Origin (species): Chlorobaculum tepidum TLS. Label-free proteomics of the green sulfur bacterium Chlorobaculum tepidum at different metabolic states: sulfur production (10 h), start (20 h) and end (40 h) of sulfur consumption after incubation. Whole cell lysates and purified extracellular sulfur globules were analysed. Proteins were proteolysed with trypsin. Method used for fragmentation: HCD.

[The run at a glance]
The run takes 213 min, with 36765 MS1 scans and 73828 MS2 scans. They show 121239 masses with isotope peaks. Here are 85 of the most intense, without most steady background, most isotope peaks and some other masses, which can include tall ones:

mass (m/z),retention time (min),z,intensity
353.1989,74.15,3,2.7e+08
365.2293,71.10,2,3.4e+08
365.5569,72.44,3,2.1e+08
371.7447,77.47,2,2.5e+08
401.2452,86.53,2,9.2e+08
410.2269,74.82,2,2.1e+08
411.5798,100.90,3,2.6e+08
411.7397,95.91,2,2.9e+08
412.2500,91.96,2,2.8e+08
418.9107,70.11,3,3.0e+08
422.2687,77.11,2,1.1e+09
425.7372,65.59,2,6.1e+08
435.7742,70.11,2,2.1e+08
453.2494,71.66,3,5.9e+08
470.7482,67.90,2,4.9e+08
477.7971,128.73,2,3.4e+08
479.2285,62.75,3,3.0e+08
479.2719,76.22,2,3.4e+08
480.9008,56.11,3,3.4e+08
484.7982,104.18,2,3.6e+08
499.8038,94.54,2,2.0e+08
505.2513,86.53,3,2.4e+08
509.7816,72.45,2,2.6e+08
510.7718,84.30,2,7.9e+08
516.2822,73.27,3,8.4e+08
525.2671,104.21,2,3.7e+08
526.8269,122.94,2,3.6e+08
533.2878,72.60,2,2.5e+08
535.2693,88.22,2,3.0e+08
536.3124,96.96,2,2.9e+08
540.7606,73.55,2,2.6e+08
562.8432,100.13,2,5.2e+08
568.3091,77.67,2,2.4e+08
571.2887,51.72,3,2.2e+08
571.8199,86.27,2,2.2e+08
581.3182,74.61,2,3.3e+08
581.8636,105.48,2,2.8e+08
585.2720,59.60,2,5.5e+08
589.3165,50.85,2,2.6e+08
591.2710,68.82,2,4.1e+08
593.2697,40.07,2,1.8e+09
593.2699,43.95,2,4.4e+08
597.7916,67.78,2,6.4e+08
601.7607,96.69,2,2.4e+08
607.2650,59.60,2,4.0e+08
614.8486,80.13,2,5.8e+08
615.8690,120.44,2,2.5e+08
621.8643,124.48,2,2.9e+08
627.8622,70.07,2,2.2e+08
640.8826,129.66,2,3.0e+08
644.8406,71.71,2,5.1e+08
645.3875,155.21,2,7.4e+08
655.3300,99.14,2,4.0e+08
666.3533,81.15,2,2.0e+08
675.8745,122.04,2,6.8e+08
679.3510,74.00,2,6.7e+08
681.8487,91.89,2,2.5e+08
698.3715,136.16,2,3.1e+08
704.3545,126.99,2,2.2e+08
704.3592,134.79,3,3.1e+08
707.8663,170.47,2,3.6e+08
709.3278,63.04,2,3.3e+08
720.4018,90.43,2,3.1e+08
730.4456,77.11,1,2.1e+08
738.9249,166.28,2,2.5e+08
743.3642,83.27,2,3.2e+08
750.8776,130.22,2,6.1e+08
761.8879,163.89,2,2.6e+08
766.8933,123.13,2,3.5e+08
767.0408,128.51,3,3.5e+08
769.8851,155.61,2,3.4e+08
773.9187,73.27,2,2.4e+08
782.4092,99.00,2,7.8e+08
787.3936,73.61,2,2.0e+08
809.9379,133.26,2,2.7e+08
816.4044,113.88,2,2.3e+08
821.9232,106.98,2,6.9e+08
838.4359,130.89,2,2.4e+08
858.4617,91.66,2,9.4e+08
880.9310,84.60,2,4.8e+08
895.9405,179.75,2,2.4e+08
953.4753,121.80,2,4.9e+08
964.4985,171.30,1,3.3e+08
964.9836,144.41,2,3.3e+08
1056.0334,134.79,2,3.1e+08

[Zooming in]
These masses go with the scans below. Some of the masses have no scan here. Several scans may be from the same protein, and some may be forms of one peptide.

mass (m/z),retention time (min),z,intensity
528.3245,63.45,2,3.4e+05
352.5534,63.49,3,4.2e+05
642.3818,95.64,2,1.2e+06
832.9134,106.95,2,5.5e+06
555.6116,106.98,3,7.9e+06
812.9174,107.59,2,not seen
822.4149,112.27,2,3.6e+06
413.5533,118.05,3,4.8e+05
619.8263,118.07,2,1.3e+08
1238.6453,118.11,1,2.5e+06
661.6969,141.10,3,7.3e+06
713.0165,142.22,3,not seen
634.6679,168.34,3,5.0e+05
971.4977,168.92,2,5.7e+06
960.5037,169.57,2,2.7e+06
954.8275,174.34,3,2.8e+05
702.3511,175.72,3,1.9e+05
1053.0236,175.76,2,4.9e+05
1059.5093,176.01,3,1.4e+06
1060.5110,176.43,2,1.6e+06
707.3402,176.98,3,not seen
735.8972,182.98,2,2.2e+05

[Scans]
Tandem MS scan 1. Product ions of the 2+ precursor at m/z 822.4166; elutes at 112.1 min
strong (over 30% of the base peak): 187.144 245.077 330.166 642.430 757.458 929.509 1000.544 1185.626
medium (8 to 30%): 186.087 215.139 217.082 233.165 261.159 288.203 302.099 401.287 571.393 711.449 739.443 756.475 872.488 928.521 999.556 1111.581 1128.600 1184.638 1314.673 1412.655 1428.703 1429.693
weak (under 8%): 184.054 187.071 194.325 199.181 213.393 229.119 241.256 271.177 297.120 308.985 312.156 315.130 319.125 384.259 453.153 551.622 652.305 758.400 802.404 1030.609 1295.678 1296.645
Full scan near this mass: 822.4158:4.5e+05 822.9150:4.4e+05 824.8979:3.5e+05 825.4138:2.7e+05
Putative peptide: TLDEGQAGDN(deam)AGLLLR
Certainty: 98%
Fragment assignments: {"642.430": "y(6)", "187.144": "a(2)", "1000.544": "y(10)", "929.509": "y(9)", "1185.626": "y(12)", "757.458": "y(7)", "245.077": "internal DE", "330.166": "b(3)", "1429.693": "y(14)", "571.393": "y(5)", "288.203": "y(2)", "215.139": "b(2)", "217.082": "internal DE-CO", "401.287": "y(3)", "1314.673": "y(13)", "186.087": "internal GQ", "302.099": "internal DEG", "1128.600": "y(11)", "872.488": "y(8)", "1111.581": "y(11)-NH3", "1412.655": "y(14)-NH3", "1296.645": "y(13)-H2O", "297.120": "internal EGQ-H2O", "312.156": "b(3)-H2O", "315.130": "internal EGQ", "384.259": "y(3)-NH3", "229.119": "internal LD", "187.071": "internal EG", "271.177": "y(2)-NH3"}

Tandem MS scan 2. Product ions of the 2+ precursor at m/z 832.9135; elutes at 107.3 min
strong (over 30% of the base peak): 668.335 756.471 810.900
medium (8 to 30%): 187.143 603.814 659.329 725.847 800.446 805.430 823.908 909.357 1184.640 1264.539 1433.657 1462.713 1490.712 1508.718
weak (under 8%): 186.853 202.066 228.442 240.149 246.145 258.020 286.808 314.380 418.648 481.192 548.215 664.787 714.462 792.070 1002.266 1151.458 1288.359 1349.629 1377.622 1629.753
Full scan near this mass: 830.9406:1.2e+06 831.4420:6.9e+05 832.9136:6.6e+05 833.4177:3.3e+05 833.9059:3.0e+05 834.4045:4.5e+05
Putative peptide: TLDEGQAGDNAGLLLR + a sodium ion in place of a proton (+21.982 Da) (site open)
Certainty: 40%
Fragment assignments: {"756.471": "y(7)", "909.357": "b(9)", "1462.713": "a(15)", "823.908": "prec-H2O^2", "1264.539": "b(13)", "1184.640": "y(12)", "187.143": "a(2)", "1490.712": "b(15)", "1433.657": "y(14)-NH3", "725.847": "y(14)^2", "1151.458": "b(12)", "1377.622": "b(14)", "481.192": "b(4)", "1349.629": "a(14)"}

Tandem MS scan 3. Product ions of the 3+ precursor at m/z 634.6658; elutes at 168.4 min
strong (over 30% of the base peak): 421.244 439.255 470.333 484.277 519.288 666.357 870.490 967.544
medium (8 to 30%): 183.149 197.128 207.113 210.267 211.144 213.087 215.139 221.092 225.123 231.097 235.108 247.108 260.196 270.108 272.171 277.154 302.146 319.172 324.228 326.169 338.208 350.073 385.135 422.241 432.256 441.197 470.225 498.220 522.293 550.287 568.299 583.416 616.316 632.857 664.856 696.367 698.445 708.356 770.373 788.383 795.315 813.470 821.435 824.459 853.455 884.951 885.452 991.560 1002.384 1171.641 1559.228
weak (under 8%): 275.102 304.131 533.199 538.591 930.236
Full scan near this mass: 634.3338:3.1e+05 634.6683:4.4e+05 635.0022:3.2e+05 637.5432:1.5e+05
Putative peptide: (pyro)-ELLTEYGFPGDDIPIIK
Certainty: 75%
Fragment assignments: {"470.333": "y(4)", "484.277": "y(9)^2", "967.544": "y(9)", "870.490": "y(8)", "421.244": "b(4)-H2O", "439.255": "b(4)", "550.287": "b(5)-H2O", "260.196": "y(2)", "385.135": "internal PGDD", "197.128": "a(2)", "211.144": "internal IP", "583.416": "y(5)", "813.470": "y(7)", "498.220": "internal PGDDI", "231.097": "internal TE", "324.228": "internal IPI", "698.445": "y(6)", "215.139": "internal LT", "338.208": "b(3)", "213.087": "internal TE-H2O", "568.299": "b(5)", "270.108": "internal PGD", "225.123": "b(2)", "770.373": "b(7)-H2O", "183.149": "internal IP-CO", "441.197": "internal DDIP", "326.169": "internal DIP", "1171.641": "y(11)", "788.383": "b(7)", "207.113": "b(2)-H2O", "221.092": "internal YG"}

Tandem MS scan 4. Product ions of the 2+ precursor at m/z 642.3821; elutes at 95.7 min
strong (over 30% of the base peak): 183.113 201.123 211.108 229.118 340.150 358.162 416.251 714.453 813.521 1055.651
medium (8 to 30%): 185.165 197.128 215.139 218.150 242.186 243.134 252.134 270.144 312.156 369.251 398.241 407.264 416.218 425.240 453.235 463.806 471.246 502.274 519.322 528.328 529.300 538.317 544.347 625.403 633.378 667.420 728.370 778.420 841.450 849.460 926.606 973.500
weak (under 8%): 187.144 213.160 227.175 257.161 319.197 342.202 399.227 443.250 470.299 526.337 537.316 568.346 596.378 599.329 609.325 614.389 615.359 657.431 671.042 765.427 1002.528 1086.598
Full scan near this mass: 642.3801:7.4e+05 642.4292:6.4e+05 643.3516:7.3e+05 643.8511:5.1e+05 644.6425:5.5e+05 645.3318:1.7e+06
Putative peptide: EVEIVGIKPTAK
Certainty: 99%
Fragment assignments: {"416.251": "y(4)", "714.453": "y(7)", "813.521": "y(8)", "201.123": "a(2)", "358.162": "b(3)", "229.118": "b(2)", "211.108": "b(2)-H2O", "340.150": "b(3)-H2O", "1055.651": "y(10)", "544.347": "y(5)", "398.241": "y(4)-H2O", "926.606": "y(9)", "243.134": "internal EI", "215.139": "internal EI-CO", "218.150": "y(2)", "528.328": "y(10)^2", "471.246": "b(4)", "185.165": "internal IV-CO", "453.235": "b(4)-H2O", "242.186": "internal IK", "407.264": "y(8)^2", "519.322": "y(10)-H2O^2", "463.806": "y(9)^2", "633.378": "prec-H2O^2", "252.134": "internal PTA-H2O", "270.144": "internal PTA", "657.431": "y(6)", "526.337": "y(5)-H2O", "213.160": "internal IV", "399.227": "y(4)-NH3", "443.250": "a(4)", "342.202": "internal VEI", "319.197": "y(3)", "609.325": "b(6)-H2O"}

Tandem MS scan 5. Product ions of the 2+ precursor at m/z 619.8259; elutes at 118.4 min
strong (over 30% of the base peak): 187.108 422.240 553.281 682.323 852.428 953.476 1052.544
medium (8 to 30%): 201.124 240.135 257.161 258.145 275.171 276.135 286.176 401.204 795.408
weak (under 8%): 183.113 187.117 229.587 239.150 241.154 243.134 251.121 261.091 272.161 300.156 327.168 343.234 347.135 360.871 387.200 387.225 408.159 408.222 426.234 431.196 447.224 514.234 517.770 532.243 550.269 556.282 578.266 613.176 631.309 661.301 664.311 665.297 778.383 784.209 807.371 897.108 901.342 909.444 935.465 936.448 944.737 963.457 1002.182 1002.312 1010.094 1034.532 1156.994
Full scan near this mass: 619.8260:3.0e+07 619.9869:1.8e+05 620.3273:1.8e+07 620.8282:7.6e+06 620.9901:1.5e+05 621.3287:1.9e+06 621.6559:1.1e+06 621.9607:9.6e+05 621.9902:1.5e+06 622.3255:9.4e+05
Putative peptide: SVVTGIEMFQK
Certainty: 99%
Fragment assignments: {"187.108": "b(2)", "953.476": "y(8)", "852.428": "y(7)", "1052.544": "y(9)", "682.323": "y(5)", "553.281": "y(4)", "422.240": "y(3)", "258.145": "y(2)-NH3", "286.176": "b(3)", "201.124": "internal VT", "795.408": "y(6)", "275.171": "y(2)", "257.161": "y(2)-H2O", "276.135": "internal FQ", "401.204": "internal TGIE", "272.161": "internal TGI", "664.311": "y(5)-H2O", "300.156": "internal GIE", "1034.532": "y(9)-H2O", "387.225": "b(4)", "517.770": "y(9)-H2O^2", "935.465": "y(8)-H2O", "243.134": "internal IE", "936.448": "y(8)-NH3", "431.196": "internal GIEM", "261.091": "internal EM", "778.383": "y(6)-NH3", "426.234": "b(5)-H2O", "665.297": "y(5)-NH3", "408.159": "internal EMF", "183.113": "internal VT-H2O"}

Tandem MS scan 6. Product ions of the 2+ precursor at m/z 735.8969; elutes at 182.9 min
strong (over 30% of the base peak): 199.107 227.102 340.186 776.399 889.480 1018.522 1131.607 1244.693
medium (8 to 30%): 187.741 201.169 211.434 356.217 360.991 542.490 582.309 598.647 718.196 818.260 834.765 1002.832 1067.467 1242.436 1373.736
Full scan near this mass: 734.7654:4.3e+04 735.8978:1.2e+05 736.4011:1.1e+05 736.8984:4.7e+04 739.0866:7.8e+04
Putative peptide: PELLELVEMELR
Certainty: 99%
Fragment assignments: {"1018.522": "y(8)", "227.102": "b(2)", "1131.607": "y(9)", "889.480": "y(7)", "340.186": "b(3)", "1244.693": "y(10)", "199.107": "a(2)", "776.399": "y(6)", "1373.736": "y(11)", "356.217": "internal ELL", "582.309": "b(5)"}

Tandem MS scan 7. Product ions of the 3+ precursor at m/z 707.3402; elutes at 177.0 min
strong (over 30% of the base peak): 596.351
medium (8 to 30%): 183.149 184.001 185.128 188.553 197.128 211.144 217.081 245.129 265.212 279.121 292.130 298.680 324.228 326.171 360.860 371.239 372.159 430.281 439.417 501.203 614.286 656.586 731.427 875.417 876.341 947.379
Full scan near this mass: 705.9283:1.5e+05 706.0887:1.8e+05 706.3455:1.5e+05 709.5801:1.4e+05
Putative peptide: (pyro)-QIM(ox)ELM(ox)DAVDSYIPQPVR
Certainty: 90%
Fragment assignments: {"596.351": "y(5)", "372.159": "b(3)", "614.286": "b(5)", "183.149": "internal IP-CO", "501.203": "b(4)", "371.239": "y(3)", "298.680": "y(5)^2", "947.379": "b(8)", "876.341": "b(7)", "211.144": "internal IP", "197.128": "a(2)"}

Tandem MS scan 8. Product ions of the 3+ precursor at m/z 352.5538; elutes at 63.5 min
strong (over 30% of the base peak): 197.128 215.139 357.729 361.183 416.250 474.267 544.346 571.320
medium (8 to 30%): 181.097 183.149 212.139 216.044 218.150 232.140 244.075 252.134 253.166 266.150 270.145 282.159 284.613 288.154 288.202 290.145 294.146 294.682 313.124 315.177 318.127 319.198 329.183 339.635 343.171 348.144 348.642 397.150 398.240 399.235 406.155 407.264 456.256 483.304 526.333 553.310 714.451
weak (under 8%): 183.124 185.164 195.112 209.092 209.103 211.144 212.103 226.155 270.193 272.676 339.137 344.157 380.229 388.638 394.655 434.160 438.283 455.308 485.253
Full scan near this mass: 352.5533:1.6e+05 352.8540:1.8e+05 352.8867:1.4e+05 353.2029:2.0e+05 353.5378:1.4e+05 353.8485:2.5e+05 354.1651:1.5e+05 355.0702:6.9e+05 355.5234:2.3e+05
Compared with scan 4, the neutral mass is about 228.11 Da lighter. Recurring here: that scan's y(2), y(3), y(4), y(5), y(7) and y(8)^2.
Putative peptide: EIVGIKPTAK
Certainty: 99%
Fragment assignments: {"416.250": "y(4)", "215.139": "a(2)", "544.346": "y(5)", "357.729": "y(7)^2", "398.240": "y(4)-H2O", "218.150": "y(2)", "714.451": "y(7)", "270.145": "internal PTA", "252.134": "internal PTA-H2O", "319.198": "y(3)", "526.333": "y(5)-H2O", "407.264": "y(8)^2", "272.676": "y(5)^2"}

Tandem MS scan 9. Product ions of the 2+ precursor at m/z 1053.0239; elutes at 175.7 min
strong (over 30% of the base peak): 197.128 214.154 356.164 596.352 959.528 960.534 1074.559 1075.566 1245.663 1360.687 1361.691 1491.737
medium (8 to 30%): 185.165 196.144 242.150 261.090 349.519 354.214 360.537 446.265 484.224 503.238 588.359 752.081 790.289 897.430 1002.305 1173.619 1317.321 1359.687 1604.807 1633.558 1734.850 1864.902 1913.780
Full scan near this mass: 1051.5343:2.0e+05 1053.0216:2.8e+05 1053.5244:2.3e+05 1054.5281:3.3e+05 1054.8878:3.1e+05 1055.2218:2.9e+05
Putative peptide: QIMELMDAVDSYIPQPVR
Certainty: 90%
Fragment assignments: {"596.352": "y(5)", "356.164": "b(3)-NH3", "214.154": "a(2)", "1075.566": "y(9) 13C", "959.528": "y(8)", "1074.559": "y(9)", "1361.691": "y(12) 13C2", "1360.687": "y(12) 13C", "1173.619": "y(10)", "354.214": "y(3)-NH3", "242.150": "b(2)", "484.224": "b(4)-H2O", "1359.687": "y(12)"}

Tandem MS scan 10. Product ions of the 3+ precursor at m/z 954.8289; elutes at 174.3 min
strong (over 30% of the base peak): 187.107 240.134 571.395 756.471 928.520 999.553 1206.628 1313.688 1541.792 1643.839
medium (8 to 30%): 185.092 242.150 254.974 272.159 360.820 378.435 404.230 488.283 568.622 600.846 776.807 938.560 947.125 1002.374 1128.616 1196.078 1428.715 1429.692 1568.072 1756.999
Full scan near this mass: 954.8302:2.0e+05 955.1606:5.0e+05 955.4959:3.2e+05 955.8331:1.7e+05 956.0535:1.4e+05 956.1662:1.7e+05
Putative peptide: SVVTGIEMFQKTLDEGQAGDNAGLLLR
Certainty: 90%
Fragment assignments: {"928.520": "y(9)", "999.553": "y(10)", "187.107": "b(2)", "756.471": "y(7)", "1541.792": "y(15)", "571.395": "y(5)", "1313.688": "y(13)", "1428.715": "y(14)", "404.230": "internal FQK", "272.159": "internal TGI", "242.150": "internal AGL"}

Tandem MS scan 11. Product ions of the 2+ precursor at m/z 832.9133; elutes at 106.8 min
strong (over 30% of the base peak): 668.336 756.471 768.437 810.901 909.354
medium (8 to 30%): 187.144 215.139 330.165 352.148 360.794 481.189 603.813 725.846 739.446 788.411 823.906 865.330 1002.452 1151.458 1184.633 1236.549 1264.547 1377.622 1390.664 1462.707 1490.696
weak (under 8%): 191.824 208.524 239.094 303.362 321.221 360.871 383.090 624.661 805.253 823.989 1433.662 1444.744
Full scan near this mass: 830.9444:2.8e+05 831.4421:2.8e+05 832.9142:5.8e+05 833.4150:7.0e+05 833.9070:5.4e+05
Putative peptide: TLDEGQAGDNAGLLLR with a sodium ion in place of a proton (+21.982 Da) (unlocalised)
Certainty: 90%
Fragment assignments: {"668.336": "y(13)^2", "909.354": "b(9)", "756.471": "y(7)", "823.906": "prec-H2O^2", "187.144": "a(2)", "1151.458": "b(12)", "1236.549": "a(13)", "1462.707": "a(15)", "330.165": "b(3)", "481.189": "b(4)", "725.846": "y(14)^2", "1184.633": "y(12)", "1490.696": "b(15)", "1377.622": "b(14)", "739.446": "y(7)-NH3", "1264.547": "b(13)", "215.139": "b(2)", "1433.662": "y(14)-NH3"}

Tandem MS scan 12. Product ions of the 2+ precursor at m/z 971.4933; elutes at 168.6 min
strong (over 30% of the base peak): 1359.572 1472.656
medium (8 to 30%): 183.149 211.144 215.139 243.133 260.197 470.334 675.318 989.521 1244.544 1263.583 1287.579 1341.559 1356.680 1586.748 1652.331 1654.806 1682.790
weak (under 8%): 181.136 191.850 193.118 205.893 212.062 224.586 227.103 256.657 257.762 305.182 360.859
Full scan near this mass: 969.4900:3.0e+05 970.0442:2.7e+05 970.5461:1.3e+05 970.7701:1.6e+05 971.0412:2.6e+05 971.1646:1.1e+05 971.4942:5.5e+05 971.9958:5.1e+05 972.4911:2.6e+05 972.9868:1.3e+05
Putative peptide: ELLTEYGFPGDDIPIIK and a sodium ion in place of a proton (+21.982 Da), position not fixed by the fragments
Certainty: 90%
Fragment assignments: {"1359.572": "b(12)", "1472.656": "b(13)", "260.197": "y(2)", "243.133": "b(2)", "211.144": "internal IP", "470.334": "y(4)", "215.139": "a(2)", "1356.680": "y(12)", "1244.544": "b(11)", "1341.559": "b(12)-H2O", "989.521": "y(9)", "1682.790": "b(15)", "1654.806": "a(15)", "183.149": "internal IP-CO"}

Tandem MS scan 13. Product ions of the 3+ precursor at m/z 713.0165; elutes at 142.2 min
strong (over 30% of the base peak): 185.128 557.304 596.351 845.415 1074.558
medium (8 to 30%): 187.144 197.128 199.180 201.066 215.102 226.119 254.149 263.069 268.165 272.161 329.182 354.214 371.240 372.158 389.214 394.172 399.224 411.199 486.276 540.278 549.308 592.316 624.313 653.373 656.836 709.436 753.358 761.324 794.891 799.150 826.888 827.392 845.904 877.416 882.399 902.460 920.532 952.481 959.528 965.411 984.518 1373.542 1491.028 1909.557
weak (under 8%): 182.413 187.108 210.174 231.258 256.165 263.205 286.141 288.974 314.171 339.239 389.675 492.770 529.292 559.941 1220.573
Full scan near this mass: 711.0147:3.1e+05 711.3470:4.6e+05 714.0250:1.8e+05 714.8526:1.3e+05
Compared with scan 9, the neutral mass is about 31.99 Da heavier. Recurring here: that scan's y(5), y(8) and y(9).
Putative peptide: QIM(ox)ELM(ox)DAVDSYIPQPVR
Certainty: 90%
Fragment assignments: {"596.351": "y(5)", "1074.558": "y(9)", "709.436": "y(6)", "371.240": "y(3)", "761.324": "b(6)-NH3", "959.528": "y(8)", "354.214": "y(3)-NH3", "372.158": "b(3)-NH3"}

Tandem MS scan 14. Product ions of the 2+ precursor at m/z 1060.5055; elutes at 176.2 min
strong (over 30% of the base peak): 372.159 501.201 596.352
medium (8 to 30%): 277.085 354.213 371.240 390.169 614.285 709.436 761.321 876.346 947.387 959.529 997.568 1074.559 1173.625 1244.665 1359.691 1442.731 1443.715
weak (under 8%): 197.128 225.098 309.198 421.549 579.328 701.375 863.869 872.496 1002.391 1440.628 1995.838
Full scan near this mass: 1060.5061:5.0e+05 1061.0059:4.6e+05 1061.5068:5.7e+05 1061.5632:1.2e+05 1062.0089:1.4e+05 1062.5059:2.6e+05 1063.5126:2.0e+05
Same neutral mass as scan 7, at another charge. Shared peaks include scan 7's b(3), b(4), b(5), b(7), b(8), y(3) and y(5).
Putative peptide: (pyro)-QIM(ox)ELM(ox)DAVDSYIPQPVR
Certainty: 99%
Fragment assignments: {"596.352": "y(5)", "501.201": "b(4)", "372.159": "b(3)", "1074.559": "y(9)", "371.240": "y(3)", "959.529": "y(8)", "614.285": "b(5)", "277.085": "internal M(ox)E", "1173.625": "y(10)", "709.436": "y(6)", "354.213": "y(3)-NH3", "1359.691": "y(12)", "1244.665": "y(11)", "876.346": "b(7)", "761.321": "b(6)", "947.387": "b(8)", "1442.731": "y(13)-CH4SO", "390.169": "internal IM(ox)E", "579.328": "y(5)-NH3", "197.128": "a(2)", "872.496": "y(7)"}

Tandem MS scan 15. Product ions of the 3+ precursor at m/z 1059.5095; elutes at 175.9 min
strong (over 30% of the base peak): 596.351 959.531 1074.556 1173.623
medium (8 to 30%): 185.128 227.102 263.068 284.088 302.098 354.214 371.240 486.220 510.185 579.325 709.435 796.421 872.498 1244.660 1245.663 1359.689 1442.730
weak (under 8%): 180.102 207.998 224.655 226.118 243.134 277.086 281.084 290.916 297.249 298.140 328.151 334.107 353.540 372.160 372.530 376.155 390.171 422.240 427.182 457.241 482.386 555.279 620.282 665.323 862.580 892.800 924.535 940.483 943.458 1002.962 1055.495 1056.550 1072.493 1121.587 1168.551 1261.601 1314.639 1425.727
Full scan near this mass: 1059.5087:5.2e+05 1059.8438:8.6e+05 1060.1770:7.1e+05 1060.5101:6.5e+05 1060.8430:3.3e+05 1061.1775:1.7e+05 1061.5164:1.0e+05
Against scan 13, the neutral mass is about 1039.48 Da heavier. Shared peaks include that scan's y(3), y(5), y(6), y(8) and y(9).
Putative peptide: ALEGDPEAEKQIM(ox)ELM(ox)DAVDSYIPQPVR
Certainty: 90%
Fragment assignments: {"596.351": "y(5)", "1074.556": "y(9)", "959.531": "y(8)", "1173.623": "y(10)", "185.128": "b(2)", "284.088": "internal EGD-H2O", "371.240": "y(3)", "872.498": "y(7)", "1359.689": "y(12)", "709.435": "y(6)", "302.098": "internal EGD", "227.102": "internal PE", "1245.663": "y(11) 13C", "579.325": "y(5)-NH3", "354.214": "y(3)-NH3", "1442.730": "y(13)-CH4SO", "1244.660": "y(11)", "486.220": "b(5)", "263.068": "internal M(ox)D", "334.107": "internal M(ox)DA", "243.134": "internal LE", "1168.551": "b(11)", "1056.550": "y(9)-H2O", "277.086": "internal M(ox)E", "298.140": "internal PEA", "226.118": "internal PQ", "376.155": "internal LM(ox)D", "555.279": "internal PEAEK", "427.182": "internal PEAE", "422.240": "internal PQPV", "457.241": "internal AEKQ", "372.160": "internal IM(ox)E-H2O", "390.171": "internal IM(ox)E"}

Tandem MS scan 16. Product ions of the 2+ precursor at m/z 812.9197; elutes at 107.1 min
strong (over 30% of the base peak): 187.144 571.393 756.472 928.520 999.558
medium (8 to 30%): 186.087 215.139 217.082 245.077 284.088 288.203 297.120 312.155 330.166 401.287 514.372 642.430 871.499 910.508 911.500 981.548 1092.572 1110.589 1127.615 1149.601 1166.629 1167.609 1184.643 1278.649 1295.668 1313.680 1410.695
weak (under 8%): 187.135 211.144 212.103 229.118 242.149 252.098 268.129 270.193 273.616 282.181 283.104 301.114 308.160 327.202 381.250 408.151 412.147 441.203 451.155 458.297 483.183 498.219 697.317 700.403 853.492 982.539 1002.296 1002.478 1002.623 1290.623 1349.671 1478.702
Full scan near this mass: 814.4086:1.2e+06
Putative peptide: TLD(-h2o)EGQAGDNAGLLLR
Certainty: 45%
Alternative assignments: TLDE(-h2o)GQAGDNAGLLLR [40%]
The site of the modification is ambiguous.
Fragment assignments for the leading candidate: {"187.144": "a(2)", "928.520": "y(9)", "999.558": "y(10)", "756.472": "y(7)", "571.393": "y(5)", "215.139": "b(2)", "642.430": "y(6)", "1295.668": "y(13)-H2O", "401.287": "y(3)", "312.155": "b(3)", "1410.695": "y(14)", "1166.629": "y(12)-H2O", "981.548": "y(10)-H2O", "1110.589": "y(11)-NH3", "288.203": "y(2)", "1167.609": "y(12)-NH3", "910.508": "y(9)-H2O", "871.499": "y(8)", "186.087": "internal GQ", "1313.680": "y(13)", "911.500": "y(9)-NH3", "1184.643": "y(12)", "514.372": "y(4)", "284.088": "internal D(-h2o)EG", "1127.615": "y(11)", "412.147": "internal D(-h2o)EGQ", "242.149": "internal AGL", "697.317": "b(7)", "982.539": "y(10)-NH3", "301.114": "internal DNA", "853.492": "y(8)-H2O", "498.219": "b(5)", "270.193": "y(2)-H2O"}

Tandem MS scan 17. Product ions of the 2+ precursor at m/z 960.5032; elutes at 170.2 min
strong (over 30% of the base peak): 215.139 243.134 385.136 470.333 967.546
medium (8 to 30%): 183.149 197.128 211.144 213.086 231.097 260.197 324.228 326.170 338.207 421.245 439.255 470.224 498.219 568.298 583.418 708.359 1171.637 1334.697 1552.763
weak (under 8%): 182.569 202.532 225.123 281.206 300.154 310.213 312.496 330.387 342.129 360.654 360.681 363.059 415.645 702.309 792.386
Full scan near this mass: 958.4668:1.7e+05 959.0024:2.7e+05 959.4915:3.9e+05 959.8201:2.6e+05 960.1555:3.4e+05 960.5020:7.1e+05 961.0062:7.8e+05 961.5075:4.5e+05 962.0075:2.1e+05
Relative to scan 12, this peptide measures about 21.98 Da lighter. Recurring here: that scan's b(2), y(2) and y(4). Shifted by that mass: that scan's y(9) to 967.546, y(12) to 1334.697.
Putative peptide: ELLTEYGFPGDDIPIIK
Certainty: 90%
Fragment assignments: {"470.333": "y(4)", "967.546": "y(9)", "243.134": "b(2)", "215.139": "a(2)", "385.136": "internal PGDD", "498.219": "internal PGDDI", "211.144": "internal IP", "260.197": "y(2)", "1171.637": "y(11)", "583.418": "y(5)", "439.255": "b(4)-H2O", "183.149": "internal IP-CO", "1334.697": "y(12)", "324.228": "internal IPI", "231.097": "internal TE", "326.170": "internal DIP", "568.298": "b(5)-H2O", "338.207": "b(3)-H2O", "213.086": "internal TE-H2O", "225.123": "b(2)-H2O"}

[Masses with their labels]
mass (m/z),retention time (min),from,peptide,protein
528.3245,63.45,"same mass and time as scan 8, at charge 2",EIVGIKPTAK,tuf
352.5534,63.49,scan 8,EIVGIKPTAK,tuf
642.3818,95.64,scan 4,EVEIVGIKPTAK,tuf
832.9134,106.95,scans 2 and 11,TLDEGQAGDNAGLLLR with a sodium ion in place of a proton (+21.982 Da); the site is not settled,tuf
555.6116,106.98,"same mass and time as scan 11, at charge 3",TLDEGQAGDNAGLLLR with a sodium ion in place of a proton (+21.982 Da) (unlocalised),tuf
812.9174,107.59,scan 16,TLD(-h2o)EGQAGDNAGLLLR (site uncertain),tuf
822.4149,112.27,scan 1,TLDEGQAGDN(deam)AGLLLR,tuf
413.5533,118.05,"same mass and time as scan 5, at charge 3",SVVTGIEMFQK,tuf
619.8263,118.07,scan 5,SVVTGIEMFQK,tuf
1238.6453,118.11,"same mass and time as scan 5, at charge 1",SVVTGIEMFQK,tuf
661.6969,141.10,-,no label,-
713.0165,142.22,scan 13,QIM(ox)ELM(ox)DAVDSYIPQPVR,tuf
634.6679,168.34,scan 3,(pyro)-ELLTEYGFPGDDIPIIK (uncertain),"tuf, if the peptide is right"
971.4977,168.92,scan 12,ELLTEYGFPGDDIPIIK with a sodium ion in place of a proton (+21.982 Da) (unlocalised),tuf
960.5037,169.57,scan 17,ELLTEYGFPGDDIPIIK,tuf
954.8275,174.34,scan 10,SVVTGIEMFQKTLDEGQAGDNAGLLLR,tuf
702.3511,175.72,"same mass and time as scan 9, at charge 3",QIMELMDAVDSYIPQPVR,tuf
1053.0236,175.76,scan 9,QIMELMDAVDSYIPQPVR,tuf
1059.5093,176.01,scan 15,ALEGDPEAEKQIM(ox)ELM(ox)DAVDSYIPQPVR,tuf
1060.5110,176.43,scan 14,(pyro)-QIM(ox)ELM(ox)DAVDSYIPQPVR,tuf
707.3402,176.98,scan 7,(pyro)-QIM(ox)ELM(ox)DAVDSYIPQPVR,tuf
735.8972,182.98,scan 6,PELLELVEMELR,tuf

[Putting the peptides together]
- Scans 1, 4, 5, 6, 7, 8, 9, 10, 11, 12, 13, 14, 15, 16 and 17: 9 peptides of Elongation factor Tu (tuf, Q8KAH0). These scans cover residues 143-171, 177-204 and 241-279 of its 393 residues. Scans 2 and 3 may belong here too.